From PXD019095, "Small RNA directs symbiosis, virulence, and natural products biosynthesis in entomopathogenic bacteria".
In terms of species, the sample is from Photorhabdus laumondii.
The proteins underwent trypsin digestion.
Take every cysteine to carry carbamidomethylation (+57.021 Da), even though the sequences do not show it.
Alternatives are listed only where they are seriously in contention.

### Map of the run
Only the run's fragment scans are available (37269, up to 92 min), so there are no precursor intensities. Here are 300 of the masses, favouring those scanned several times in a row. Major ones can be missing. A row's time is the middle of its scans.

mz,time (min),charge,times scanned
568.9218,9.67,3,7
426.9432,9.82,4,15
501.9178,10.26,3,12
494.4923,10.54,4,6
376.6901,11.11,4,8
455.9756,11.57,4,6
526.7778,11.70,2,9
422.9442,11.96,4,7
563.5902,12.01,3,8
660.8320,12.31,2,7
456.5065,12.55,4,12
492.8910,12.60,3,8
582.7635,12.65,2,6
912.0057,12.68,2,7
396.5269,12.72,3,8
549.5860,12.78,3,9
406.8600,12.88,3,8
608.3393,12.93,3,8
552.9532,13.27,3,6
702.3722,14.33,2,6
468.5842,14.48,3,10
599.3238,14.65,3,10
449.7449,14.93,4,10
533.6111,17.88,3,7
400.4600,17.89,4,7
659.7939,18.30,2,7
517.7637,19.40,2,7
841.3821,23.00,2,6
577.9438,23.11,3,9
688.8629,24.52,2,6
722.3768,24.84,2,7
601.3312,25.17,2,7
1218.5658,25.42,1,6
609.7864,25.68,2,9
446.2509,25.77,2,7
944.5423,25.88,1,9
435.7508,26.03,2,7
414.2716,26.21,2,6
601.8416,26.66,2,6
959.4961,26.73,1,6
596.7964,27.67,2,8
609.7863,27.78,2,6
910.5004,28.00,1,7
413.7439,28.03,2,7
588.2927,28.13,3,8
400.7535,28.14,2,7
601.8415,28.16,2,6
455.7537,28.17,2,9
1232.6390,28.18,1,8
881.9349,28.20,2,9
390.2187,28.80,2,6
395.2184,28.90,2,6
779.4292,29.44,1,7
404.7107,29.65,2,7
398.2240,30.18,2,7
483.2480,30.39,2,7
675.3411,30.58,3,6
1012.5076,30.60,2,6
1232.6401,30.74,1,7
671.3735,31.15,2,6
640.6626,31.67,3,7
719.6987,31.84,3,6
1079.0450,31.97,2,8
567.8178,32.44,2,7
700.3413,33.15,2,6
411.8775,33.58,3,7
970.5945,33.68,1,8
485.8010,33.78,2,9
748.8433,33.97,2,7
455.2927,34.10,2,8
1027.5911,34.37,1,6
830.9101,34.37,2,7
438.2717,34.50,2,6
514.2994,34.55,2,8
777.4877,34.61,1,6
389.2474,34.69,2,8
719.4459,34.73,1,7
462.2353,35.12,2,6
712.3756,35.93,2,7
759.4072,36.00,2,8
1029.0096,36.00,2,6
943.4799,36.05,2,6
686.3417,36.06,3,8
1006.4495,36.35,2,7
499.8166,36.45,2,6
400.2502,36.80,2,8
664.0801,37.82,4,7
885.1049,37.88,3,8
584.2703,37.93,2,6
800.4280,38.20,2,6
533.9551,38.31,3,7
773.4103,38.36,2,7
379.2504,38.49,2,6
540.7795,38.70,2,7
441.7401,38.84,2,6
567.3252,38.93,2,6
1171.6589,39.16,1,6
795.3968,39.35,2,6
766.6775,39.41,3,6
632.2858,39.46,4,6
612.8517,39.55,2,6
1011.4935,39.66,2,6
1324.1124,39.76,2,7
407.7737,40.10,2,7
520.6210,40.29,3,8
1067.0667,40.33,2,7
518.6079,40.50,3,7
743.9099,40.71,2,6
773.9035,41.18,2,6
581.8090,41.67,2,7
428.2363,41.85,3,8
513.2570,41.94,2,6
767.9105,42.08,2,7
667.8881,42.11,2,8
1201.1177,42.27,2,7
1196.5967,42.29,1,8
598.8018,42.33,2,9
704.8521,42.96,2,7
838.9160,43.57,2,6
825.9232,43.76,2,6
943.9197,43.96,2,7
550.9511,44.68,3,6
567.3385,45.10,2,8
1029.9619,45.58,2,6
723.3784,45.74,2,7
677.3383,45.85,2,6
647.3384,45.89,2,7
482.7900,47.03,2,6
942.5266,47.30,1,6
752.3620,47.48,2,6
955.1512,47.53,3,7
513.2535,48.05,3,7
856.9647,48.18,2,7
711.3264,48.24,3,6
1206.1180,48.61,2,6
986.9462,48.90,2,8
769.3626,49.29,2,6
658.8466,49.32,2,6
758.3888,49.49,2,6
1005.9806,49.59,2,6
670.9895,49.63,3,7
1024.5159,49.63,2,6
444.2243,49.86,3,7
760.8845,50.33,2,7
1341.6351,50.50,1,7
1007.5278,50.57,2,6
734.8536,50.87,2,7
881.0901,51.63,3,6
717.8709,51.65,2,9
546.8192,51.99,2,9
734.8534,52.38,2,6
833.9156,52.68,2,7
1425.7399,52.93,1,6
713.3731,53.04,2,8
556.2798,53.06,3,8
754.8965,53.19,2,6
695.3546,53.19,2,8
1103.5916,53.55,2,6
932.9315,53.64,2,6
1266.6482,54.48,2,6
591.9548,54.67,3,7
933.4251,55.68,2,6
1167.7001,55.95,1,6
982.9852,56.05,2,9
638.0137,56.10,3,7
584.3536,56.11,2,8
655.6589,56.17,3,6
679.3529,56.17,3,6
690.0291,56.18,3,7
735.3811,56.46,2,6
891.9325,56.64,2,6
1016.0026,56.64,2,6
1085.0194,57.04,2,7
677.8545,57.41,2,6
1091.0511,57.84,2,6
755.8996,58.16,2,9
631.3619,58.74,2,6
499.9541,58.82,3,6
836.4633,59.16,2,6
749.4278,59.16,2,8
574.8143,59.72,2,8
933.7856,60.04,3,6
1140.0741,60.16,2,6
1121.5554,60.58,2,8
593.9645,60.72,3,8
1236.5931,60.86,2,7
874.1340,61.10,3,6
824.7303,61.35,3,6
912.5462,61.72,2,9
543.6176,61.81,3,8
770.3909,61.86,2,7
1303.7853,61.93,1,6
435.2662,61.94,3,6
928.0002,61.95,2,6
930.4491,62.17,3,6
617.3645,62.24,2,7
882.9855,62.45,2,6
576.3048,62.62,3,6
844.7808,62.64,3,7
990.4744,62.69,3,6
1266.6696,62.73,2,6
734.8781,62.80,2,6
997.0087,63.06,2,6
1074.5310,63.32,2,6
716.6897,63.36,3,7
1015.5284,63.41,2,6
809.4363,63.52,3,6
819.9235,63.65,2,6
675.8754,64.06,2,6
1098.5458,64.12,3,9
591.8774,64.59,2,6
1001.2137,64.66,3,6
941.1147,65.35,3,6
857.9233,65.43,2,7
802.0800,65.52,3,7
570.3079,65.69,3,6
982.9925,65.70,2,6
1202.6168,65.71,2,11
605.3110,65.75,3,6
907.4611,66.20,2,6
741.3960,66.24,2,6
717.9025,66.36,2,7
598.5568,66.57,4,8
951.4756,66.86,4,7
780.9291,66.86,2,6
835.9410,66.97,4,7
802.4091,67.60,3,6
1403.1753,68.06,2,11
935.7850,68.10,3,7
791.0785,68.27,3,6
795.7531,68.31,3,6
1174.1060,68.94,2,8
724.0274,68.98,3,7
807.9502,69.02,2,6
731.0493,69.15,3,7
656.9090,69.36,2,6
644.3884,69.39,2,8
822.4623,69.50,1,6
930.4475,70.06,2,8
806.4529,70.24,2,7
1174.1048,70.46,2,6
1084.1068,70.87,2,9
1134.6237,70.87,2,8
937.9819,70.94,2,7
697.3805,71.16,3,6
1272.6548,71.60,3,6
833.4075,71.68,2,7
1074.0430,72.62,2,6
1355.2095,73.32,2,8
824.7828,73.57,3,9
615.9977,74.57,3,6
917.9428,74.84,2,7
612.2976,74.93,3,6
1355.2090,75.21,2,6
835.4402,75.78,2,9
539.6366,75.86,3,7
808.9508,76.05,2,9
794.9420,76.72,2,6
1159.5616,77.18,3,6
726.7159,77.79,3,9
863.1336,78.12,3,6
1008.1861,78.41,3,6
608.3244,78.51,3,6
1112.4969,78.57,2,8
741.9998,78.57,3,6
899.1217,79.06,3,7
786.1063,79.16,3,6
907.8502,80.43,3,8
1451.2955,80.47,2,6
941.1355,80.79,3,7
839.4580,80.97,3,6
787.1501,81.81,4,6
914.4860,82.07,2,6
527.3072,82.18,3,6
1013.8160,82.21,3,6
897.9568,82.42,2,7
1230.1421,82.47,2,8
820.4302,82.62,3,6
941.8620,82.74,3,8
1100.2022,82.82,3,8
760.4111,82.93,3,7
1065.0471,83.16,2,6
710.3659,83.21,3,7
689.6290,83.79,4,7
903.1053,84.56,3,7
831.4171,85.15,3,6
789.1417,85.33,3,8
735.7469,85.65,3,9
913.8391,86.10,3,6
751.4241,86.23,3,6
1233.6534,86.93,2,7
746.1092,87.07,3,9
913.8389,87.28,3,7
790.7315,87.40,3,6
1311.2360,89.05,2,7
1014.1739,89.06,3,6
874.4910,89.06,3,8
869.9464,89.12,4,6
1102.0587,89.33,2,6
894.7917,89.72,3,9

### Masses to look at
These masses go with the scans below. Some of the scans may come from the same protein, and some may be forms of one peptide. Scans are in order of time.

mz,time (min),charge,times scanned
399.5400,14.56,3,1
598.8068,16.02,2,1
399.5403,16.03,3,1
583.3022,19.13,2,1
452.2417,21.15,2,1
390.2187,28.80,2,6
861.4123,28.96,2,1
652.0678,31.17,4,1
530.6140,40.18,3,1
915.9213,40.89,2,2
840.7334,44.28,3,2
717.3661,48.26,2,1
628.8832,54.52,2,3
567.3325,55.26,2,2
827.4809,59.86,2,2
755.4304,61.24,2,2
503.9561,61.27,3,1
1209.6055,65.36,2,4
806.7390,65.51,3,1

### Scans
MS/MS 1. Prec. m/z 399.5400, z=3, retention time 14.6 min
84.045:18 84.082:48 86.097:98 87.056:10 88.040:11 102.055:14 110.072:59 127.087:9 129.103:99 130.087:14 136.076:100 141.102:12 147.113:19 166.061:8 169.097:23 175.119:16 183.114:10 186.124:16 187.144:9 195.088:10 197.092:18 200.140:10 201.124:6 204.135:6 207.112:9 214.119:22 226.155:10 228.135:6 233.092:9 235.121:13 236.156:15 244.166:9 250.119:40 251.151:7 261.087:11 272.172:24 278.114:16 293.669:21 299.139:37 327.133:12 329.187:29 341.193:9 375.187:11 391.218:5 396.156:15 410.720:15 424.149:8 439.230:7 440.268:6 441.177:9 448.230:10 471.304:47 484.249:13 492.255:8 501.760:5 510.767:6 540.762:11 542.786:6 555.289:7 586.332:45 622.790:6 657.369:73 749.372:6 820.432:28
Annotation: 175.119 is y1, 272.172 is y2, 471.304 is y4, 236.156 is y4(2+), 586.332 is y5, 293.669 is y5(2+), 657.369 is y6, 329.187 is y6(2+), 820.432 is y7, 410.720 is y7(2+), 492.255 is y8(2+), 214.119 is b2, 540.762 is y9-NH3(2+), 197.092 is b2-NH3, 186.124 is a2, 441.177 is int NYY, 84.082 is imm(K-NH3), 87.056 is imm(N), 88.040 is imm(D), 136.076 is imm(Y)
Suggested sequence: VNYYADAKPR 99%

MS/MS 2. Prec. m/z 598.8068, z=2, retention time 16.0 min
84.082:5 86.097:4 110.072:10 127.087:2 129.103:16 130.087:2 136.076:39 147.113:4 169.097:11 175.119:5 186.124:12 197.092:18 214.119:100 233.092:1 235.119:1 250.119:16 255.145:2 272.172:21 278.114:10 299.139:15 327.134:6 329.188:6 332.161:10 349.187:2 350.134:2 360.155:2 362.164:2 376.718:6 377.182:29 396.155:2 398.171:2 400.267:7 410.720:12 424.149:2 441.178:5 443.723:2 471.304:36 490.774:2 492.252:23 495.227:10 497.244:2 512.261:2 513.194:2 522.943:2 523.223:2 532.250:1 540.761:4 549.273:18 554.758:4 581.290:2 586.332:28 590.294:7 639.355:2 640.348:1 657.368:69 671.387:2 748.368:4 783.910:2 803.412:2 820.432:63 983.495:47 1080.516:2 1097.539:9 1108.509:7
Same neutral mass as scan 1, in a different charge state. Shared peaks include scan 1's y2, y4, y5, y6, y6(2+), y7, y7(2+) and y8(2+).
Annotation: 175.119 is y1, 272.172 is y2, 400.267 is y3, 471.304 is y4, 586.332 is y5, 657.368 is y6, 329.188 is y6(2+), 820.432 is y7, 410.720 is y7(2+), 983.495 is y8, 492.252 is y8(2+), 1097.539 is y9, 549.273 is y9(2+), 214.119 is b2, 377.182 is b3, 255.145 is y2-NH3, 639.355 is y6-H2O, 640.348 is y6-NH3, 803.412 is y7-NH3, 1080.516 is y9-NH3, 540.761 is y9-NH3(2+), 197.092 is b2-NH3, 360.155 is b3-NH3, 523.223 is b4-NH3, 186.124 is a2, 349.187 is a3, 590.294 is p-NH3(2+), 250.119 is int NY-CO, 278.114 is int NY, 299.139 is int YY-CO, 327.134 is int YY, 350.134 is int YAD, 398.171 is int YYA, 441.178 is int NYY, 513.194 is int YYAD, 84.082 is imm(K-NH3), 136.076 is imm(Y)
Suggested sequence: VNYYADAKPR 99%

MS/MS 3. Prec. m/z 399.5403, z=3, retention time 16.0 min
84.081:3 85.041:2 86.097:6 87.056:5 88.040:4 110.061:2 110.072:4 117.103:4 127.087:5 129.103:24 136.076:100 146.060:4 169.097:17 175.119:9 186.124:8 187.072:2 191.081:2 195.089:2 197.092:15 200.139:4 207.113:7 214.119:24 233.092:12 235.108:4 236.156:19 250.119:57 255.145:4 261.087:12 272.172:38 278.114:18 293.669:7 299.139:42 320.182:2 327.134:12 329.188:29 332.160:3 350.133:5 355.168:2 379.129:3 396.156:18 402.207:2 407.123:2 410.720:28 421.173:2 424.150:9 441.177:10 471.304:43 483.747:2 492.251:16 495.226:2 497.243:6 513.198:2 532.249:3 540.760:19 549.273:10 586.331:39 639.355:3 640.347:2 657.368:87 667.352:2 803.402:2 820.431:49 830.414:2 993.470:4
Same neutral mass as scan 2, at another charge and at about the same time. Recurring here: scan 2's y4, y5, y6, y6(2+), y7, y7(2+), y8(2+) and y9(2+).
Annotation: 175.119 is y1, 272.172 is y2, 471.304 is y4, 236.156 is y4(2+), 586.331 is y5, 293.669 is y5(2+), 657.368 is y6, 329.188 is y6(2+), 820.431 is y7, 410.720 is y7(2+), 492.251 is y8(2+), 549.273 is y9(2+), 214.119 is b2, 255.145 is y2-NH3, 639.355 is y6-H2O, 640.347 is y6-NH3, 320.182 is y6-H2O(2+), 803.402 is y7-NH3, 402.207 is y7-NH3(2+), 540.760 is y9-NH3(2+), 197.092 is b2-NH3, 186.124 is a2, 187.072 is int AD, 200.139 is int AK, 207.113 is int YA-CO, 235.108 is int YA, 250.119 is int NY-CO, 278.114 is int NY, 299.139 is int YY-CO, 327.134 is int YY, 350.133 is int YAD, 421.173 is int YADA, 441.177 is int NYY, 513.198 is int YYAD, 84.081 is imm(K-NH3), 87.056 is imm(N), 88.040 is imm(D), 136.076 is imm(Y)
Suggested sequence: VNYYADAKPR 99%

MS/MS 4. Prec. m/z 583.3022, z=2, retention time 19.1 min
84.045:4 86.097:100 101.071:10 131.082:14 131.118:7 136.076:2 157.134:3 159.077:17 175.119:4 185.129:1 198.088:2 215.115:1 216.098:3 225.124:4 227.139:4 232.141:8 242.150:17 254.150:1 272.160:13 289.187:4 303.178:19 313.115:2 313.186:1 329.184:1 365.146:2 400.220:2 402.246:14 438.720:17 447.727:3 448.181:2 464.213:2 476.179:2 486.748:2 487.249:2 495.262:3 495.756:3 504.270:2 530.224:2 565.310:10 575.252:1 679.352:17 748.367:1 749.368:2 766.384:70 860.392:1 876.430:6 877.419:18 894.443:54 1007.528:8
Annotation: 175.119 is y1, 232.141 is y2, 303.178 is y3, 402.246 is y4, 565.310 is y5, 679.352 is y6, 766.384 is y7, 894.443 is y8, 447.727 is y8(2+), 1007.528 is y9, 504.270 is y9(2+), 159.077 is b2, 272.160 is b3, 400.220 is b4, 487.249 is b5, 215.115 is y2-NH3, 876.430 is y8-H2O, 877.419 is y8-NH3, 438.720 is y8-H2O(2+), 495.262 is y9-H2O(2+), 495.756 is y9-NH3(2+), 254.150 is b3-H2O, 131.082 is a2, 157.134 is int AI-CO, 185.129 is int AI, 198.088 is int QS-H2O, 216.098 is int QS, 242.150 is int IQ, 313.186 is int AIQ, 329.184 is int IQS, 365.146 is int SNY, 464.213 is int SNYV, 84.045 is imm(Q-NH3), 86.097 is imm(L/I), 101.071 is imm(Q), 136.076 is imm(Y)
Suggested sequence: SAIQSNYVAGR 99%

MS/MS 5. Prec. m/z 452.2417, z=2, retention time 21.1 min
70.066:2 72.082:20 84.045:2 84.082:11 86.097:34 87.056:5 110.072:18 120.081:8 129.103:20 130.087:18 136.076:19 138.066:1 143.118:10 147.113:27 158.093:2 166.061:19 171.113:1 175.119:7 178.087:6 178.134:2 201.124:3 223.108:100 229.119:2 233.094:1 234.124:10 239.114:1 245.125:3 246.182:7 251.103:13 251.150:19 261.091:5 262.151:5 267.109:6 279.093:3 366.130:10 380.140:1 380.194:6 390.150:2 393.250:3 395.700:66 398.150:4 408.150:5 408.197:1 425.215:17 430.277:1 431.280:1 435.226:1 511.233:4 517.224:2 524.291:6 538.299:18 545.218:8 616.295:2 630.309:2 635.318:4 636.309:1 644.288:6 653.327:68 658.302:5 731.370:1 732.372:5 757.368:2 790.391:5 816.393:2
Annotation: 147.113 is y1, 246.182 is y2, 393.250 is y3, 524.291 is y4, 653.327 is y5, 790.391 is y6, 395.700 is y6(2+), 251.150 is b2, 380.194 is b3, 511.233 is b4, 658.302 is b5, 757.368 is b6, 129.103 is y1-H2O, 130.087 is y1-NH3, 635.318 is y5-H2O, 636.309 is y5-NH3, 630.309 is a5, 233.094 is int EM-CO, 239.114 is int HE-CO, 261.091 is int EM, 267.109 is int HE, 380.140 is int HEM-H2O, 398.150 is int HEM, 545.218 is int HEMF, 72.082 is imm(V), 84.045 is imm(E-H2O), 84.082 is imm(K-NH3), 86.097 is imm(L/I), 110.072 is imm(H), 120.081 is imm(F)
Suggested sequence: IHEMFVK 99%
Likely interfering peptide: SYDIYSR (2+), giving 175.119 is y1, 251.103 is b2, 262.151 is y2, 366.130 is b3, 425.215 is y3, 538.299 is y4, 816.393 is y6

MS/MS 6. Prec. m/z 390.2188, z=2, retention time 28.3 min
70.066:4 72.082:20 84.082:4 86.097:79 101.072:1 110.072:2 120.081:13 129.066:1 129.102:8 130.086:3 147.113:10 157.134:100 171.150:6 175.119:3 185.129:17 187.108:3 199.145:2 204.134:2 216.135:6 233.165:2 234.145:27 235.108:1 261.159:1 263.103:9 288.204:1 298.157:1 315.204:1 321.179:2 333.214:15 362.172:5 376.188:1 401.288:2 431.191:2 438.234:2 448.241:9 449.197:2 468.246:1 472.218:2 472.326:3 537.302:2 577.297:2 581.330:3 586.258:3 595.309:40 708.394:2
Annotation: 147.113 is y1, 234.145 is y2, 333.214 is y3, 448.241 is y4, 595.309 is y5, 298.157 is y5(2+), 708.394 is y6, 185.129 is b2, 129.102 is y1-H2O, 130.086 is y1-NH3, 216.135 is y2-H2O, 315.204 is y3-H2O, 577.297 is y5-H2O, 157.134 is a2, 187.108 is int VS, 233.165 is int IF-CO, 235.108 is int FD-CO, 261.159 is int IF, 263.103 is int FD, 362.172 is int FDV, 376.188 is int IFD, 449.197 is int FDVS, 72.082 is imm(V), 84.082 is imm(K-NH3), 86.097 is imm(L/I), 120.081 is imm(F)
Suggested sequence: AIFDVSK 99%

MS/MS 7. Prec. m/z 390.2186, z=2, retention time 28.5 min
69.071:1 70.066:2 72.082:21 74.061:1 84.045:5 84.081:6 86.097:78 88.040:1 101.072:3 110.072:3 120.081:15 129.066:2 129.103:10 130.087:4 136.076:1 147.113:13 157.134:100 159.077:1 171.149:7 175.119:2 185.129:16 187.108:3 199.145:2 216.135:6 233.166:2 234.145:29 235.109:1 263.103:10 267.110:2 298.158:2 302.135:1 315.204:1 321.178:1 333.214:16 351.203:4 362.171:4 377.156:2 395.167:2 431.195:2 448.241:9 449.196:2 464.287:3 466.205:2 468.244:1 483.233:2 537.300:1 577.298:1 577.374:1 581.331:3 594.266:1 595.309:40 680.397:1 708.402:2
Same precursor as scan 6 and at about the same time. Recurring here: that scan's b2, y1, y2, y3, y4, y5 and y5(2+).
Annotation: 147.113 is y1, 234.145 is y2, 333.214 is y3, 448.241 is y4, 595.309 is y5, 298.158 is y5(2+), 185.129 is b2, 129.103 is y1-H2O, 130.087 is y1-NH3, 216.135 is y2-H2O, 315.204 is y3-H2O, 577.298 is y5-H2O, 157.134 is a2, 187.108 is int VS, 235.109 is int FD-CO, 263.103 is int FD, 302.135 is int DVS, 362.171 is int FDV, 72.082 is imm(V), 84.081 is imm(K-NH3), 86.097 is imm(L/I), 88.040 is imm(D), 120.081 is imm(F)
Suggested sequence: AIFDVSK 99%

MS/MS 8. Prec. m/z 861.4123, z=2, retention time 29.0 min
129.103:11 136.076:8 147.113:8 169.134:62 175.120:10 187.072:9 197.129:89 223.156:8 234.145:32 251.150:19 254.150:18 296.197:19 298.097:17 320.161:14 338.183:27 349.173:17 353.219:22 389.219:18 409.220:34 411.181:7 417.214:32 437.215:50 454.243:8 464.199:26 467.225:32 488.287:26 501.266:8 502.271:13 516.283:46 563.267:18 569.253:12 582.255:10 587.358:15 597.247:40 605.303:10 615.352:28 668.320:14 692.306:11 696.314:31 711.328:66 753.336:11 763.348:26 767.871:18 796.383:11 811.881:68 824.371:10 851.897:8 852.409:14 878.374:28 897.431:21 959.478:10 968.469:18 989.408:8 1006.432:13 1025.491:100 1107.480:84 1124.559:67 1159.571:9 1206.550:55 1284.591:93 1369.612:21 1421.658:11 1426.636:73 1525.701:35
Annotation: 147.113 is y1, 234.145 is y2, 349.173 is y3, 464.199 is y4, 563.267 is y5, 692.306 is y6, 763.348 is y7, 878.374 is y8, 1006.432 is y9, 1107.480 is y10, 1206.550 is y11, 1369.612 is y12, 1426.636 is y13, 1525.701 is y14, 811.881 is y15(2+), 197.129 is b2, 296.197 is b3, 353.219 is b4, 516.283 is b5, 615.352 is b6, 959.478 is b9, 1159.571 is b11, 129.103 is y1-H2O, 989.408 is y9-NH3, 169.134 is a2, 488.287 is a5, 587.358 is a6, 852.409 is p-H2O(2+), 187.072 is int DA, 254.150 is int PVG, 320.161 is int VGY, 417.214 is int PVGY, 136.076 is imm(Y)
Suggested sequence: VPVGYVTQDAEVDDSK 99%

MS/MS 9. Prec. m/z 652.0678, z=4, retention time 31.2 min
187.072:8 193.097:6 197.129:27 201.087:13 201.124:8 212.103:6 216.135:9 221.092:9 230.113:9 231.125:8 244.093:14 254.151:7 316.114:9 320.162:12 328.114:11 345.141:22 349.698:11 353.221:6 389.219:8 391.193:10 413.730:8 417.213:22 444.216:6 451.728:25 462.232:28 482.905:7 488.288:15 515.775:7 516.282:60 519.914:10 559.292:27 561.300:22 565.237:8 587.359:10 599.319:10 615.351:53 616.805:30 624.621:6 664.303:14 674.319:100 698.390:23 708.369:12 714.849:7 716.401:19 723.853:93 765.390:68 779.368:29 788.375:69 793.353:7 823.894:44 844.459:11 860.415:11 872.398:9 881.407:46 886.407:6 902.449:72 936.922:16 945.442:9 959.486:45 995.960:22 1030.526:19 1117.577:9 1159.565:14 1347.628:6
Against scan 8, this peptide measures about 883.43 Da heavier. The peaks in common include scan 8's b2, b4, b5, b6, b9 and b11. Moved by the same mass: that scan's y2 to 1117.577 (y10 here), y4 to 1347.628 (y12 here).
Annotation: 391.193 is y3, 462.232 is y4, 561.300 is y5, 708.369 is y6, 765.390 is y7, 902.449 is y8, 451.728 is y8(2+), 515.775 is y9(2+), 1117.577 is y10, 559.292 is y10(2+), 616.805 is y11(2+), 1347.628 is y12, 674.319 is y12(2+), 723.853 is y13(2+), 482.905 is y13(3+), 788.375 is y14(2+), 823.894 is y15(2+), 881.407 is y16(2+), 945.442 is y17(2+), 995.960 is y18(2+), 664.303 is y18(3+), 197.129 is b2, 353.221 is b4, 516.282 is b5, 615.351 is b6, 716.401 is b7, 844.459 is b8, 959.486 is b9, 1030.526 is b10, 1159.565 is b11, 444.216 is y4-H2O, 714.849 is y13-H2O(2+), 779.368 is y14-H2O(2+), 872.398 is y16-H2O(2+), 936.922 is y17-NH3(2+), 698.390 is b7-H2O, 488.288 is a5, 587.359 is a6, 187.072 is int DA, 193.097 is int GY-CO, 201.087 is int AE, 201.124 is int VT, 212.103 is int TQ-H2O, 216.135 is int SK, 221.092 is int GY, 230.113 is int TQ, 244.093 is int QD, 254.151 is int PVG, 316.114 is int DAE, 320.162 is int VGY, 345.141 is int TQD, 417.213 is int PVGY
Suggested sequence: VPVGYVTQDAEVDDSKHGFVASER 95%

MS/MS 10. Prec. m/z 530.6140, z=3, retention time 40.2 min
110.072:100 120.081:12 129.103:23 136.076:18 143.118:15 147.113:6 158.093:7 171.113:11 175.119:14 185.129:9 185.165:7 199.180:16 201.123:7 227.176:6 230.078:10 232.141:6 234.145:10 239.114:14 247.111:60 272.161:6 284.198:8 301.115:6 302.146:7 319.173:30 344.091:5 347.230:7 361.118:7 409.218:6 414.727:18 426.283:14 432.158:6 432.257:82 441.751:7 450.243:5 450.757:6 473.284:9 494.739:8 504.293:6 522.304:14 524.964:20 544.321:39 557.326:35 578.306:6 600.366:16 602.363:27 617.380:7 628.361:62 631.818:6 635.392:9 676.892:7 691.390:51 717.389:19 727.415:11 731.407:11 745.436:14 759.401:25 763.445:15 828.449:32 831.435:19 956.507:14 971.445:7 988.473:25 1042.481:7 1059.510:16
Annotation: 175.119 is y1, 232.141 is y2, 319.173 is y3, 432.257 is y4, 602.363 is y6, 717.389 is y7, 831.435 is y8, 426.283 is b4, 557.326 is b5, 628.361 is b6, 759.401 is b7, 988.473 is b9, 494.739 is b9(2+), 1059.510 is b10, 158.093 is y1-NH3, 302.146 is y3-NH3, 971.445 is b9-NH3, 1042.481 is b10-NH3, 600.366 is a6, 731.407 is a7, 284.198 is int AVI, 301.115 is int NDA, 361.118 is int MND, 432.158 is int AMND
Suggested sequence: RGVLMAMNDAVISGR 99%
Likely interfering peptide: HTGLLLQHFAINAR (3+), giving 239.114 is b2, 409.218 is b4, 473.284 is y4, 522.304 is b5, 544.321 is y5, 635.392 is b6, 691.390 is y6, 763.445 is b7, 828.449 is y7, 956.507 is y8

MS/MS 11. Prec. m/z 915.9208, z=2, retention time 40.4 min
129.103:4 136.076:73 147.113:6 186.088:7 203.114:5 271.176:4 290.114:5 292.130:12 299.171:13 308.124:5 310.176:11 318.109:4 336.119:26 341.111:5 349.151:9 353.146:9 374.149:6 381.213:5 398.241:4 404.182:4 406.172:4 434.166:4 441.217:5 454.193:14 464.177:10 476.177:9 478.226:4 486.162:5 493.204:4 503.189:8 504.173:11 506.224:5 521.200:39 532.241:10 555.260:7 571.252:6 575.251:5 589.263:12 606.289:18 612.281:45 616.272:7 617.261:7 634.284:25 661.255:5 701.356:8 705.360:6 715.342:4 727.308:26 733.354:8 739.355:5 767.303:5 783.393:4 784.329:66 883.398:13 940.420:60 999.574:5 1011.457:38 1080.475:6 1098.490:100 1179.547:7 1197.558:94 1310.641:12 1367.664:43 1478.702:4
Annotation: 147.113 is y1, 310.176 is y2, 441.217 is y3, 555.260 is y4, 612.281 is y5, 727.308 is y6, 784.329 is y7, 883.398 is y8, 940.420 is y9, 1011.457 is y10, 1098.490 is y11, 1197.558 is y12, 1310.641 is y13, 1367.664 is y14, 336.119 is b3, 464.177 is b4, 521.200 is b5, 634.284 is b6, 733.354 is b7, 129.103 is y1-H2O, 767.303 is y7-NH3, 1080.475 is y11-H2O, 1179.547 is y12-H2O, 1478.702 is y15-NH3, 739.355 is y15-H2O(2+), 318.109 is b3-H2O, 503.189 is b5-H2O, 504.173 is b5-NH3, 616.272 is b6-H2O, 617.261 is b6-NH3, 715.342 is b7-H2O, 308.124 is a3, 493.204 is a5, 606.289 is a6, 705.360 is a7, 186.088 is int QG, 292.130 is int YQ, 299.171 is int QGI, 349.151 is int GYQ, 398.241 is int QGIV, 406.172 is int GYQG, 136.076 is imm(Y)
Suggested sequence: DGYQGIVSAGVGN[Deamidated]GNMYK 99%

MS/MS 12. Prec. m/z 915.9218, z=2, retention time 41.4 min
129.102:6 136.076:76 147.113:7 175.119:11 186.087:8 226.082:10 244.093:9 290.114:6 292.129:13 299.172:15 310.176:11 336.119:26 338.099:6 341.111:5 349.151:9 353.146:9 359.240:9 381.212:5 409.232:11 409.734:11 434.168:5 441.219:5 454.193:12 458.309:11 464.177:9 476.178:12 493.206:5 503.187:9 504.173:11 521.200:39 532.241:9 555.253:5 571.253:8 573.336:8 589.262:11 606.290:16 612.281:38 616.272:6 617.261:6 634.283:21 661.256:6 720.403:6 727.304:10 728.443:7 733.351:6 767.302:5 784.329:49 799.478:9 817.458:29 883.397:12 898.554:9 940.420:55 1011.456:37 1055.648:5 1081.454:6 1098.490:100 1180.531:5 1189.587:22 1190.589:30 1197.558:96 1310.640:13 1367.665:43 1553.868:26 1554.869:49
Same precursor as scan 11. Recurring here: that scan's y7, y8, y9, y10, y11, y12, y13 and y14.
Annotation: 147.113 is y1, 310.176 is y2, 441.219 is y3, 612.281 is y5, 727.304 is y6, 784.329 is y7, 883.397 is y8, 940.420 is y9, 1011.456 is y10, 1098.490 is y11, 1197.558 is y12, 1310.640 is y13, 1367.665 is y14, 336.119 is b3, 464.177 is b4, 521.200 is b5, 634.283 is b6, 733.351 is b7, 129.102 is y1-H2O, 767.302 is y7-NH3, 1081.454 is y11-NH3, 1180.531 is y12-NH3, 503.187 is b5-H2O, 504.173 is b5-NH3, 616.272 is b6-H2O, 617.261 is b6-NH3, 493.206 is a5, 606.290 is a6, 186.087 is int QG, 292.129 is int YQ, 299.172 is int QGI, 349.151 is int GYQ, 136.076 is imm(Y)
Suggested sequence: DGYQGIVSAGVGN[Deamidated]GNMYK 98%

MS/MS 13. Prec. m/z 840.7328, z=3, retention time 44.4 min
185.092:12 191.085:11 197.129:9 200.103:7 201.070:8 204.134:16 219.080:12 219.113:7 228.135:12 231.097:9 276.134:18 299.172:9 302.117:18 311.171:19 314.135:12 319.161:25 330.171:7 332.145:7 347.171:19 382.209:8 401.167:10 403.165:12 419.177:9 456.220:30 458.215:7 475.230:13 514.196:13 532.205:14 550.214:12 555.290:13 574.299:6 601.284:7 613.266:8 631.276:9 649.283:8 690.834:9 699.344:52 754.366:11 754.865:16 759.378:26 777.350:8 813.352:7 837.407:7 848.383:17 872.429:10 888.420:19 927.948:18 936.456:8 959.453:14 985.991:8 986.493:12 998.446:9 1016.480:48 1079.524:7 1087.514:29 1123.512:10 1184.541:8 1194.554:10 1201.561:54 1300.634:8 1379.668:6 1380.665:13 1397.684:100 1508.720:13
Annotation: 204.134 is y2, 319.161 is y3, 456.220 is y4, 555.290 is y5, 759.378 is y7, 888.420 is y8, 959.453 is y9, 1016.480 is y10, 1087.514 is y11, 1201.561 is y12, 601.284 is y12(2+), 1300.634 is y13, 1397.684 is y14, 699.344 is y14(2+), 872.429 is y17(2+), 936.456 is y18(2+), 985.991 is y19(2+), 219.080 is b2, 550.214 is b5, 649.283 is b6, 777.350 is b7, 848.383 is b8, 1123.512 is b10, 1184.541 is y12-NH3, 1379.668 is y14-H2O, 1380.665 is y14-NH3, 690.834 is y14-NH3(2+), 1508.720 is y15-NH3, 754.366 is y15-H2O(2+), 754.865 is y15-NH3(2+), 927.948 is y18-NH3(2+), 201.070 is b2-H2O, 302.117 is b3-H2O, 403.165 is b4-H2O, 532.205 is b5-H2O, 631.276 is b6-H2O, 191.085 is a2, 197.129 is int PV, 200.103 is int QA, 219.113 is int AF, 228.135 is int VQ, 231.097 is int TE, 276.134 is int FQ, 299.172 is int VQA, 311.171 is int PVN, 314.135 is int TTE-H2O, 330.171 is int TEV, 332.145 is int TTE, 347.171 is int QAF, 382.209 is int PVNA, 419.177 is int STTE, 475.230 is int QAFQ, 986.493 is y19(2+) 13C
Suggested sequence: MSTTEVQAFQPVNAGAEGFVHN[Deamidated]GK 99%

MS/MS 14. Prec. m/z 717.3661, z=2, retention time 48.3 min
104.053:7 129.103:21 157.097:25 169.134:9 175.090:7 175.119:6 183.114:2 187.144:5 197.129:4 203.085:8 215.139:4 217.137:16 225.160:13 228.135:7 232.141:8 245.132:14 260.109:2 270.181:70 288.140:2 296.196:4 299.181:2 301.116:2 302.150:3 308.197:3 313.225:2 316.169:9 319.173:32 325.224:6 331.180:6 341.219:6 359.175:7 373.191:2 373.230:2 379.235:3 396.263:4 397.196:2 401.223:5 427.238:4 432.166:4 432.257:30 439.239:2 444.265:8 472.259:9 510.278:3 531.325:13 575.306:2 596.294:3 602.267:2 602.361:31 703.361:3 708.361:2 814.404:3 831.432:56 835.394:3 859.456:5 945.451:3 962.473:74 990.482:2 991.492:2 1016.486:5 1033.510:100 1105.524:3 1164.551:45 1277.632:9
Against scan 10, the neutral mass is about 156.10 Da lighter. Recurring here: that scan's y1, y2, y3, y4, y6 and y8. Shifted by that mass: scan 10's b4 to 270.181 (b3 here), b5 to 401.223 (b4 here), b6 to 472.259 (b5 here).
Annotation: 175.119 is y1, 232.141 is y2, 319.173 is y3, 432.257 is y4, 531.325 is y5, 602.361 is y6, 831.432 is y8, 962.473 is y9, 1033.510 is y10, 1164.551 is y11, 1277.632 is y12, 157.097 is b2, 270.181 is b3, 401.223 is b4, 472.259 is b5, 302.150 is y3-NH3, 814.404 is y8-NH3, 945.451 is y9-NH3, 1016.486 is y10-NH3, 129.103 is a2, 373.230 is a4, 444.265 is a5, 708.361 is p-H2O(2+), 175.090 is int MA-CO, 203.085 is int MA, 217.137 is int LM-CO, 245.132 is int LM, 301.116 is int NDA, 316.169 is int LMA, 104.053 is imm(M)
Suggested sequence: GVLMAMNDAVISGR 99%

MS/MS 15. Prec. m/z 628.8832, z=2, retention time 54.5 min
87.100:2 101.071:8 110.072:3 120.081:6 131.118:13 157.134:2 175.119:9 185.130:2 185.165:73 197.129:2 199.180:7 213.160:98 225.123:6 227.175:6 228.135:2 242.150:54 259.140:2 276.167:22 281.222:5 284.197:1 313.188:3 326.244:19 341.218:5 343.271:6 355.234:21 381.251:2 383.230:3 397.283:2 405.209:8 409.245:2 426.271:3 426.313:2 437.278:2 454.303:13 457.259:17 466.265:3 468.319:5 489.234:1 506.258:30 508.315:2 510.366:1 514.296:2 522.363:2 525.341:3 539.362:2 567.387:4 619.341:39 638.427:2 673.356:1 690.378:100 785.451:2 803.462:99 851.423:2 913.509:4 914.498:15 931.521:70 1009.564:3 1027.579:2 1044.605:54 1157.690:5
Annotation: 175.119 is y1, 276.167 is y2, 405.209 is y3, 506.258 is y4, 619.341 is y5, 690.378 is y6, 803.462 is y7, 931.521 is y8, 466.265 is y8(2+), 1044.605 is y9, 1157.690 is y10, 213.160 is b2, 326.244 is b3, 454.303 is b4, 567.387 is b5, 638.427 is b6, 259.140 is y2-NH3, 489.234 is y4-NH3, 673.356 is y6-NH3, 785.451 is y7-H2O, 913.509 is y8-H2O, 914.498 is y8-NH3, 457.259 is y8-H2O(2+), 1027.579 is y9-NH3, 514.296 is y9-NH3(2+), 437.278 is b4-NH3, 185.165 is a2, 426.313 is a4, 157.134 is int LA-CO, 185.130 is int LA, 199.180 is int LL-CO, 227.175 is int LL, 242.150 is int LQ, 313.188 is int QLA, 355.234 is int LLQ, 426.271 is int LQLA, 468.319 is int LLQL, 101.071 is imm(Q)
Suggested sequence: VLLQLALTETR 99%

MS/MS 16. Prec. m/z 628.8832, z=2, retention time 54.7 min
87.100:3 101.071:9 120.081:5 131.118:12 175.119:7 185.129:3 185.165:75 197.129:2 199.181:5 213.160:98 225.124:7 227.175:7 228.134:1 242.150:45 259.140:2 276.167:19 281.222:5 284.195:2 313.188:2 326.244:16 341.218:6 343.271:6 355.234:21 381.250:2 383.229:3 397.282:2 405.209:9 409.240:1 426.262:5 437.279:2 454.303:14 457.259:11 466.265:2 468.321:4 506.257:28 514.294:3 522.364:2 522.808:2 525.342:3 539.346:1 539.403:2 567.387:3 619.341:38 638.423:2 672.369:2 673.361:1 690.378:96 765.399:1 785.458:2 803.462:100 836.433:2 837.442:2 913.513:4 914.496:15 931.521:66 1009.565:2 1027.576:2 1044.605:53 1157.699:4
The same precursor as scan 15 and at about the same time. Shared peaks include that scan's y4, y5, y6, y7, y8, y8(2+), y9 and y10.
Annotation: 175.119 is y1, 276.167 is y2, 405.209 is y3, 506.257 is y4, 619.341 is y5, 690.378 is y6, 803.462 is y7, 931.521 is y8, 466.265 is y8(2+), 1044.605 is y9, 522.808 is y9(2+), 1157.699 is y10, 213.160 is b2, 326.244 is b3, 454.303 is b4, 567.387 is b5, 638.423 is b6, 259.140 is y2-NH3, 672.369 is y6-H2O, 785.458 is y7-H2O, 913.513 is y8-H2O, 914.496 is y8-NH3, 457.259 is y8-H2O(2+), 1027.576 is y9-NH3, 514.294 is y9-NH3(2+), 437.279 is b4-NH3, 185.165 is a2, 185.129 is int LA, 199.181 is int LL-CO, 227.175 is int LL, 242.150 is int LQ, 313.188 is int QLA, 355.234 is int LLQ, 468.321 is int LLQL, 101.071 is imm(Q)
Suggested sequence: VLLQLALTETR 99%

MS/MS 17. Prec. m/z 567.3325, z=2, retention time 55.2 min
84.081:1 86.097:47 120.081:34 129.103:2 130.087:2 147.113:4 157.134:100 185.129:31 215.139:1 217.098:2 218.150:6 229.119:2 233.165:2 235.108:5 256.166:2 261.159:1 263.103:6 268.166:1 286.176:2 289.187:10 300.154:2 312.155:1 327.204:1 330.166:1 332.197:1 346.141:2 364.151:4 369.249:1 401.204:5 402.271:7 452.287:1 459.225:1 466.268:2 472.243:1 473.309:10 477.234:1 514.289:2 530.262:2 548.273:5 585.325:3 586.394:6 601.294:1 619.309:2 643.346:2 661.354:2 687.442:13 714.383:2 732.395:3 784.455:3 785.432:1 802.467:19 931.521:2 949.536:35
Annotation: 147.113 is y1, 218.150 is y2, 289.187 is y3, 402.271 is y4, 473.309 is y5, 586.394 is y6, 687.442 is y7, 802.467 is y8, 949.536 is y9, 185.129 is b2, 332.197 is b3, 548.273 is b5, 661.354 is b6, 732.395 is b7, 129.103 is y1-H2O, 130.087 is y1-NH3, 784.455 is y8-H2O, 931.521 is y9-H2O, 466.268 is y9-H2O(2+), 530.262 is b5-H2O, 643.346 is b6-H2O, 714.383 is b7-H2O, 157.134 is a2, 215.139 is int TL, 233.165 is int IF-CO, 235.108 is int FD-CO, 256.166 is int ALA, 261.159 is int IF, 263.103 is int FD, 268.166 is int TLA-H2O, 286.176 is int TLA, 312.155 is int DTL-H2O, 327.204 is int ALAA, 330.166 is int DTL, 346.141 is int FDT-H2O, 364.151 is int FDT, 369.249 is int LALA, 401.204 is int DTLA, 477.234 is int IFDT, 84.081 is imm(K-NH3), 86.097 is imm(L/I), 120.081 is imm(F)
Suggested sequence: AIFDTLALAAK 99%

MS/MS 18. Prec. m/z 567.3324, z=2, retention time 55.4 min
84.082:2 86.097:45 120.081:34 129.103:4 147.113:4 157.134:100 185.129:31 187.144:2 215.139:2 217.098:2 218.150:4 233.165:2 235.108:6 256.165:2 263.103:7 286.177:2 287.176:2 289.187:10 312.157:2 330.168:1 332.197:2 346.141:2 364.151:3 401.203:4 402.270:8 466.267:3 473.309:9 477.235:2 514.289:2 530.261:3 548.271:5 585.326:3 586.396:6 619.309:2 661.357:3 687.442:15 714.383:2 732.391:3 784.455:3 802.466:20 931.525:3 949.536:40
Same precursor as scan 17 and at about the same time. Recurring here: that scan's y2, y3, y4, y5, y6, y7, y8 and y9.
Annotation: 147.113 is y1, 218.150 is y2, 289.187 is y3, 402.270 is y4, 473.309 is y5, 586.396 is y6, 687.442 is y7, 802.466 is y8, 949.536 is y9, 185.129 is b2, 332.197 is b3, 548.271 is b5, 661.357 is b6, 732.391 is b7, 129.103 is y1-H2O, 784.455 is y8-H2O, 931.525 is y9-H2O, 466.267 is y9-H2O(2+), 530.261 is b5-H2O, 714.383 is b7-H2O, 157.134 is a2, 187.144 is int TL-CO, 215.139 is int TL, 235.108 is int FD-CO, 256.165 is int ALA, 263.103 is int FD, 286.177 is int TLA, 312.157 is int DTL-H2O, 330.168 is int DTL, 346.141 is int FDT-H2O, 364.151 is int FDT, 401.203 is int DTLA, 477.235 is int IFDT, 84.082 is imm(K-NH3), 86.097 is imm(L/I), 120.081 is imm(F)
Suggested sequence: AIFDTLALAAK 99%

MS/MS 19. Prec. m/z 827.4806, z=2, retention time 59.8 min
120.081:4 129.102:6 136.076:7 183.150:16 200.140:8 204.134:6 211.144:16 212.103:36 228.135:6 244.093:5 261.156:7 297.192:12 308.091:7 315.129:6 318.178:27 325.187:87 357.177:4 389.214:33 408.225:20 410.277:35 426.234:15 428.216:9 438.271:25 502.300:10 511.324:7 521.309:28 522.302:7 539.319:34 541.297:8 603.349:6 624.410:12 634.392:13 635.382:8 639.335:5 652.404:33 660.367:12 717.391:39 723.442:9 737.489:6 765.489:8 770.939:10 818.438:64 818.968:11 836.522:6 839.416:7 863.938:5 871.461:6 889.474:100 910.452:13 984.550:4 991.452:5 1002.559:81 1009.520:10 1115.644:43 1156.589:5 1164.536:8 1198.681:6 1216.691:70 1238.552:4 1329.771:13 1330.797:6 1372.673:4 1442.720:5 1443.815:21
Annotation: 204.134 is y2, 261.156 is y3, 318.178 is y4, 389.214 is y5, 502.300 is y6, 603.349 is y7, 660.367 is y8, 717.391 is y9, 818.438 is y10, 889.474 is y11, 1002.559 is y12, 1115.644 is y13, 1216.691 is y14, 1329.771 is y15, 1443.815 is y16, 770.939 is y17(2+), 211.144 is b2, 325.187 is b3, 438.271 is b4, 539.319 is b5, 652.404 is b6, 765.489 is b7, 836.522 is b8, 129.102 is y1-H2O, 871.461 is y11-H2O, 984.550 is y12-H2O, 1198.681 is y14-H2O, 521.309 is b5-H2O, 634.392 is b6-H2O, 635.382 is b6-NH3, 183.150 is a2, 297.192 is a3, 410.277 is a4, 511.324 is a5, 624.410 is a6, 737.489 is a7, 818.968 is p-NH3(2+), 200.140 is int NI-CO, 212.103 is int PN, 228.135 is int NI, 426.234 is int PNIT
Suggested sequence: LPNITLLATGGTIAGGGK 99%

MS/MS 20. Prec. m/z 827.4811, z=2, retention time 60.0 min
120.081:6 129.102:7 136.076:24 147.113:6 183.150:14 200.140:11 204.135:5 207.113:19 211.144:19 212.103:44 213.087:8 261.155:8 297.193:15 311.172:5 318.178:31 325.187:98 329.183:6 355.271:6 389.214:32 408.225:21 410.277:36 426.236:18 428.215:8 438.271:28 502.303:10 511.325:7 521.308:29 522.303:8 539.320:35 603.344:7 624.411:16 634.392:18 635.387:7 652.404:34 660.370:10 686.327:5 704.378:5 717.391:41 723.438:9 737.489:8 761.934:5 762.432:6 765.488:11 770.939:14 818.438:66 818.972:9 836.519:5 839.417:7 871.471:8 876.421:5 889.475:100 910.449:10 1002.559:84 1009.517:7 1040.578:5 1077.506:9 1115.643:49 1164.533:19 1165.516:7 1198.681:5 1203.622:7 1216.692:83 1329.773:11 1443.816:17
The same precursor as scan 19 and at about the same time. Shared peaks include scan 19's y10, y11, y12, y13, y14, y15, y16 and y17(2+).
Annotation: 147.113 is y1, 204.135 is y2, 261.155 is y3, 318.178 is y4, 389.214 is y5, 502.303 is y6, 603.344 is y7, 660.370 is y8, 717.391 is y9, 818.438 is y10, 889.475 is y11, 1002.559 is y12, 1115.643 is y13, 1216.692 is y14, 1329.773 is y15, 1443.816 is y16, 770.939 is y17(2+), 211.144 is b2, 325.187 is b3, 438.271 is b4, 539.320 is b5, 652.404 is b6, 765.488 is b7, 836.519 is b8, 129.102 is y1-H2O, 871.471 is y11-H2O, 1198.681 is y14-H2O, 761.934 is y17-H2O(2+), 762.432 is y17-NH3(2+), 521.308 is b5-H2O, 634.392 is b6-H2O, 183.150 is a2, 297.193 is a3, 410.277 is a4, 511.325 is a5, 624.411 is a6, 737.489 is a7, 818.972 is p-NH3(2+), 212.103 is int PN, 311.172 is int NIT-H2O, 329.183 is int NIT, 426.236 is int PNIT, 522.303 is b5-H2O 13C, 635.387 is b6-H2O 13C
Suggested sequence: LPNITLLATGGTIAGGGK 99%

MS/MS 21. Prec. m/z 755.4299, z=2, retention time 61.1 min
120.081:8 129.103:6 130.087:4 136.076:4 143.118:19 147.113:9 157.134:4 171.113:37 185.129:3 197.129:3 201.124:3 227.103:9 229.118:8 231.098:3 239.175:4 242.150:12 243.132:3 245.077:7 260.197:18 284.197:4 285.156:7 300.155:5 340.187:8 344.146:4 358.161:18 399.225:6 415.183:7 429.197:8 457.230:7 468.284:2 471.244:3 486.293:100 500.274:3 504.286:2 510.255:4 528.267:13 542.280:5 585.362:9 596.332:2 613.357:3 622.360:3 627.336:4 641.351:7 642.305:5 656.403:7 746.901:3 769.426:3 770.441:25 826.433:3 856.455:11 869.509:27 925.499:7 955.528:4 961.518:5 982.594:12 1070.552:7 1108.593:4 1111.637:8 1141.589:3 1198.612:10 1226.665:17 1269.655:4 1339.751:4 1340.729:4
Annotation: 147.113 is y1, 260.197 is y2, 486.293 is y4, 585.362 is y5, 656.403 is y6, 770.441 is y7, 869.509 is y8, 982.594 is y9, 1111.637 is y10, 1226.665 is y11, 1339.751 is y12, 171.113 is b2, 284.197 is b3, 399.225 is b4, 528.267 is b5, 641.351 is b6, 925.499 is b9, 129.103 is y1-H2O, 130.087 is y1-NH3, 468.284 is y4-H2O, 510.255 is b5-H2O, 143.118 is a2, 500.274 is a5, 613.357 is a6, 157.134 is int AI-CO, 185.129 is int AI, 197.129 is int VP, 201.124 is int ID-CO, 227.103 is int PE, 229.118 is int ID, 243.132 is int EL, 245.077 is int DE, 285.156 is int VNA, 300.155 is int AID, 340.187 is int PEI, 358.161 is int IDE, 429.197 is int AIDE, 457.230 is int DELV, 471.244 is int IDEL
Suggested sequence: VAIDELVNAVPEIK 99%
Likely interfering peptide: GLAAGADVSFGTFGLK (2+), giving 242.150 is b3, 622.360 is y6, 769.426 is y7, 856.455 is y8, 955.528 is y9, 1070.552 is y10, 1141.589 is y11, 1198.612 is y12, 1269.655 is y13

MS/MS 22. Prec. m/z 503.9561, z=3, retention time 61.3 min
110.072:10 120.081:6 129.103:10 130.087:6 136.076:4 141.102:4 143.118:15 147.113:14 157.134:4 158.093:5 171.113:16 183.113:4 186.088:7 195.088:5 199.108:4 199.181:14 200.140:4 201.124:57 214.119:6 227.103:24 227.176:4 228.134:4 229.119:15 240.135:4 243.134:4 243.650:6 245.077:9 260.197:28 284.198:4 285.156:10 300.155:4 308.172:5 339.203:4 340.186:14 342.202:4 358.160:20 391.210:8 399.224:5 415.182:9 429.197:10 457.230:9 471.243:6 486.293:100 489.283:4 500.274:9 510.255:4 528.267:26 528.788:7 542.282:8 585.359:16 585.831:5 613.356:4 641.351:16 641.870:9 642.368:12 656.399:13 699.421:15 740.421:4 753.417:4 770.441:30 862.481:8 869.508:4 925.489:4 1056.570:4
Same neutral mass as scan 21, at another charge and at about the same time. The peaks in common include that scan's b6, y1, y2, y4, y5, y6, y7 and y8.
Annotation: 147.113 is y1, 260.197 is y2, 486.293 is y4, 243.650 is y4(2+), 585.359 is y5, 656.399 is y6, 770.441 is y7, 869.508 is y8, 171.113 is b2, 284.198 is b3, 399.224 is b4, 528.267 is b5, 641.351 is b6, 740.421 is b7, 129.103 is y1-H2O, 130.087 is y1-NH3, 753.417 is y7-NH3, 510.255 is b5-H2O, 143.118 is a2, 500.274 is a5, 613.356 is a6, 158.093 is int NA-CO, 186.088 is int NA, 199.108 is int PE-CO, 201.124 is int ID-CO, 214.119 is int VN, 227.103 is int PE, 229.119 is int ID, 243.134 is int EL, 245.077 is int DE, 285.156 is int VNA, 300.155 is int AID, 340.186 is int PEI, 342.202 is int ELV, 358.160 is int IDE, 429.197 is int AIDE, 457.230 is int DELV, 471.243 is int IDEL
Suggested sequence: VAIDELVNAVPEIK 99%

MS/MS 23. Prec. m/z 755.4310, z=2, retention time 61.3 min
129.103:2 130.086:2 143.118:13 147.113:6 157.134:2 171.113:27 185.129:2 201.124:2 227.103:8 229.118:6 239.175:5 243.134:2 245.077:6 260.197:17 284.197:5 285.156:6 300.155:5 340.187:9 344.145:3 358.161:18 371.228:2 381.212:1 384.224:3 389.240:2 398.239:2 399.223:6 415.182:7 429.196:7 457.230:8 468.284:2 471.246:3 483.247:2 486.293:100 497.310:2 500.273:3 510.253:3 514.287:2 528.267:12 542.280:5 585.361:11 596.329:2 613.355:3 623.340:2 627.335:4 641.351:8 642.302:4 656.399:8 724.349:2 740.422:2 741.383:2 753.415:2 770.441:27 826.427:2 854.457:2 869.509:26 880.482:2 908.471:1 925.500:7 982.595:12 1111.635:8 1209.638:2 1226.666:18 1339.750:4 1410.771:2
The same neutral mass as scan 22, in a different charge state and at about the same time. The peaks in common include that scan's b7, y1, y2, y4, y5, y6, y7 and y8.
Annotation: 147.113 is y1, 260.197 is y2, 389.240 is y3, 486.293 is y4, 585.361 is y5, 656.399 is y6, 770.441 is y7, 869.509 is y8, 982.595 is y9, 1111.635 is y10, 1226.666 is y11, 1339.750 is y12, 171.113 is b2, 284.197 is b3, 399.223 is b4, 528.267 is b5, 641.351 is b6, 740.422 is b7, 854.457 is b8, 925.500 is b9, 129.103 is y1-H2O, 130.086 is y1-NH3, 371.228 is y3-H2O, 468.284 is y4-H2O, 753.415 is y7-NH3, 1209.638 is y11-NH3, 381.212 is b4-H2O, 510.253 is b5-H2O, 623.340 is b6-H2O, 908.471 is b9-NH3, 143.118 is a2, 500.273 is a5, 613.355 is a6, 157.134 is int AI-CO, 185.129 is int AI, 201.124 is int ID-CO, 227.103 is int PE, 229.118 is int ID, 243.134 is int EL, 245.077 is int DE, 285.156 is int VNA, 300.155 is int AID, 340.187 is int PEI, 358.161 is int IDE, 384.224 is int VNAV, 398.239 is int LVNA, 429.196 is int AIDE, 457.230 is int DELV, 471.246 is int IDEL
Suggested sequence: VAIDELVNAVPEIK 99%

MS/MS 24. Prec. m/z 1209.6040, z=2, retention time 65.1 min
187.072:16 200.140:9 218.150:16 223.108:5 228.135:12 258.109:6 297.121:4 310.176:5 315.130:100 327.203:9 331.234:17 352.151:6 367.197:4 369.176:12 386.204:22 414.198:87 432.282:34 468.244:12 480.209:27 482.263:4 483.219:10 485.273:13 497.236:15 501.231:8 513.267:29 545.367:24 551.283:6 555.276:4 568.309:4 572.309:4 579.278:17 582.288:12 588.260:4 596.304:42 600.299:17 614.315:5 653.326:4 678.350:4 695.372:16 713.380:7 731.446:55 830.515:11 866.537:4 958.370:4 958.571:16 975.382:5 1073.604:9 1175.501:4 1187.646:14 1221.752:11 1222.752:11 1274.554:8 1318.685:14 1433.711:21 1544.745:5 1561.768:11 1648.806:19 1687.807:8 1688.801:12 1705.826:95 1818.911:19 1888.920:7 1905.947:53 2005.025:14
Annotation: 218.150 is y2, 331.234 is y3, 432.282 is y4, 545.367 is y5, 731.446 is y6, 830.515 is y7, 958.571 is y8, 1073.604 is y9, 1187.646 is y10, 1318.685 is y11, 1433.711 is y12, 1561.768 is y13, 1648.806 is y14, 1705.826 is y15, 1818.911 is y16, 1905.947 is y17, 2005.025 is y18, 187.072 is b2, 315.130 is b3, 414.198 is b4, 513.267 is b5, 600.299 is b6, 713.380 is b7, 200.140 is y2-H2O, 1544.745 is y13-NH3, 1688.801 is y15-NH3, 1888.920 is y17-NH3, 297.121 is b3-H2O, 582.288 is b6-H2O, 695.372 is b7-H2O, 386.204 is a4, 485.273 is a5, 572.309 is a6, 228.135 is int QV, 258.109 is int EQ, 327.203 is int QVV
Suggested sequence: GEQVVSIGSQDMNDQVWLTLAK 99%

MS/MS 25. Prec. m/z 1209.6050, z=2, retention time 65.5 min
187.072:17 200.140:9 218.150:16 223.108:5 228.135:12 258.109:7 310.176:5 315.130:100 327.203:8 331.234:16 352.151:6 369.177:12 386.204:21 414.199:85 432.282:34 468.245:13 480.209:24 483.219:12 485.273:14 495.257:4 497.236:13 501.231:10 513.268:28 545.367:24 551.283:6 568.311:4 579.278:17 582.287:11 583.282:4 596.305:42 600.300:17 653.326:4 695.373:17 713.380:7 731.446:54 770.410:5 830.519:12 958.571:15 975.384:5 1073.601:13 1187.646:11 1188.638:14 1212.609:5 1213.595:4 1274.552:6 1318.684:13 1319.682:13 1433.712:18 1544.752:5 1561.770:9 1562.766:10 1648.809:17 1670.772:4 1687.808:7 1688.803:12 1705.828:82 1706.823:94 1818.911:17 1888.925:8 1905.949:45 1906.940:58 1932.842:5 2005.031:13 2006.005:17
The same precursor as scan 24 and at about the same time. The peaks in common include that scan's y10, y11, y12, y13, y14, y15, y16 and y17.
Annotation: 218.150 is y2, 331.234 is y3, 432.282 is y4, 545.367 is y5, 731.446 is y6, 830.519 is y7, 958.571 is y8, 1073.601 is y9, 1187.646 is y10, 1318.684 is y11, 1433.712 is y12, 1561.770 is y13, 1648.809 is y14, 1705.828 is y15, 1818.911 is y16, 1905.949 is y17, 187.072 is b2, 315.130 is b3, 414.199 is b4, 513.268 is b5, 600.300 is b6, 713.380 is b7, 770.410 is b8, 200.140 is y2-H2O, 1544.752 is y13-NH3, 1688.803 is y15-NH3, 1888.925 is y17-NH3, 495.257 is b5-H2O, 582.287 is b6-H2O, 695.373 is b7-H2O, 386.204 is a4, 485.273 is a5, 228.135 is int QV, 258.109 is int EQ, 327.203 is int QVV, 583.282 is b6-H2O 13C, 1188.638 is y10 13C, 1319.682 is y11 13C, 1562.766 is y13 13C, 1706.823 is y15 13C, 1906.940 is y17 13C
Suggested sequence: GEQVVSIGSQDMNDQVWLTLAK 99%

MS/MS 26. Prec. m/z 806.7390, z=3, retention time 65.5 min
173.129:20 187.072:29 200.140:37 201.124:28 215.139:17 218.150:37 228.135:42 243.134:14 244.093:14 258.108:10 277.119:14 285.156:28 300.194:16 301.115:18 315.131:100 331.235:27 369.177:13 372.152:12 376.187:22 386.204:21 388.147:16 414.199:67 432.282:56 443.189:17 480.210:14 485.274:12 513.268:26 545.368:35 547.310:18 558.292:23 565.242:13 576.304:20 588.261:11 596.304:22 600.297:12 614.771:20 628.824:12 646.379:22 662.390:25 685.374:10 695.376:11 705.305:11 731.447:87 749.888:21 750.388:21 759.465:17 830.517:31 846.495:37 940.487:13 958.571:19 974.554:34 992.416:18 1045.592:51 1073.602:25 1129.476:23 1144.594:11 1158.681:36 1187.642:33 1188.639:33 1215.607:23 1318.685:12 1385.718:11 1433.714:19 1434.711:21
The same neutral mass as scan 25, at another charge and at about the same time. Recurring here: that scan's y5, y6, y7, y8, y9, y10, y11 and y12.
Annotation: 218.150 is y2, 331.235 is y3, 432.282 is y4, 545.368 is y5, 731.447 is y6, 830.517 is y7, 958.571 is y8, 1073.602 is y9, 1187.642 is y10, 1318.685 is y11, 1433.714 is y12, 187.072 is b2, 315.131 is b3, 414.199 is b4, 513.268 is b5, 600.297 is b6, 200.140 is y2-H2O, 201.124 is y2-NH3, 695.376 is b7-H2O, 386.204 is a4, 485.274 is a5, 215.139 is int LT, 228.135 is int QV, 244.093 is int QD, 258.108 is int EQ, 300.194 is int VSI, 388.147 is int GSQD, 1188.639 is y10 13C, 1434.711 is y12 13C
Suggested sequence: GEQVVSIGSQDMNDQVWLTLAK 99%

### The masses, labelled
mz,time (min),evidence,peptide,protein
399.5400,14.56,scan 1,VNYYADAKPR,ansB
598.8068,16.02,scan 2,VNYYADAKPR,ansB
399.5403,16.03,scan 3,VNYYADAKPR,ansB
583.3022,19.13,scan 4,SAIQSNYVAGR,ansB
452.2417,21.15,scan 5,IHEMFVK,ansB
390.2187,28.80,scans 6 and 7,AIFDVSK,ansB
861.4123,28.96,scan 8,VPVGYVTQDAEVDDSK,ansB
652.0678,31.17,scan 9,VPVGYVTQDAEVDDSKHGFVASER,ansB
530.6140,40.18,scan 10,RGVLMAMNDAVISGR,ansB
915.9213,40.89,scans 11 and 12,DGYQGIVSAGVGN[Deamidated]GNMYK,ansB
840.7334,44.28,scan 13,MSTTEVQAFQPVNAGAEGFVHN[Deamidated]GK,ansB
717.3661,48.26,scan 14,GVLMAMNDAVISGR,ansB
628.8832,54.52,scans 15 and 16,VLLQLALTETR,ansB
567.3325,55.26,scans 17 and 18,AIFDTLALAAK,ansB
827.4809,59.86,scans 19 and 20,LPNITLLATGGTIAGGGK,ansB
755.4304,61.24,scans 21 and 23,VAIDELVNAVPEIK,ansB
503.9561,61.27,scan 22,VAIDELVNAVPEIK,ansB
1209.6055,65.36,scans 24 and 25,GEQVVSIGSQDMNDQVWLTLAK,ansB
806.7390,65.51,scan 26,GEQVVSIGSQDMNDQVWLTLAK,ansB

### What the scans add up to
- Scans 1, 2, 3, 4, 5, 6, 7, 8, 9, 10, 11, 12, 13, 14, 15, 16, 17, 18, 19, 20, 21, 22, 23, 24, 25 and 26: 15 peptides of asparaginase (ansB, A0A6L9JHK8). These scans cover residues 23-65, 72-93, 166-180, 185-218, 222-228, 255-283, 294-317, 325-335 and 340-346 of its 347 residues.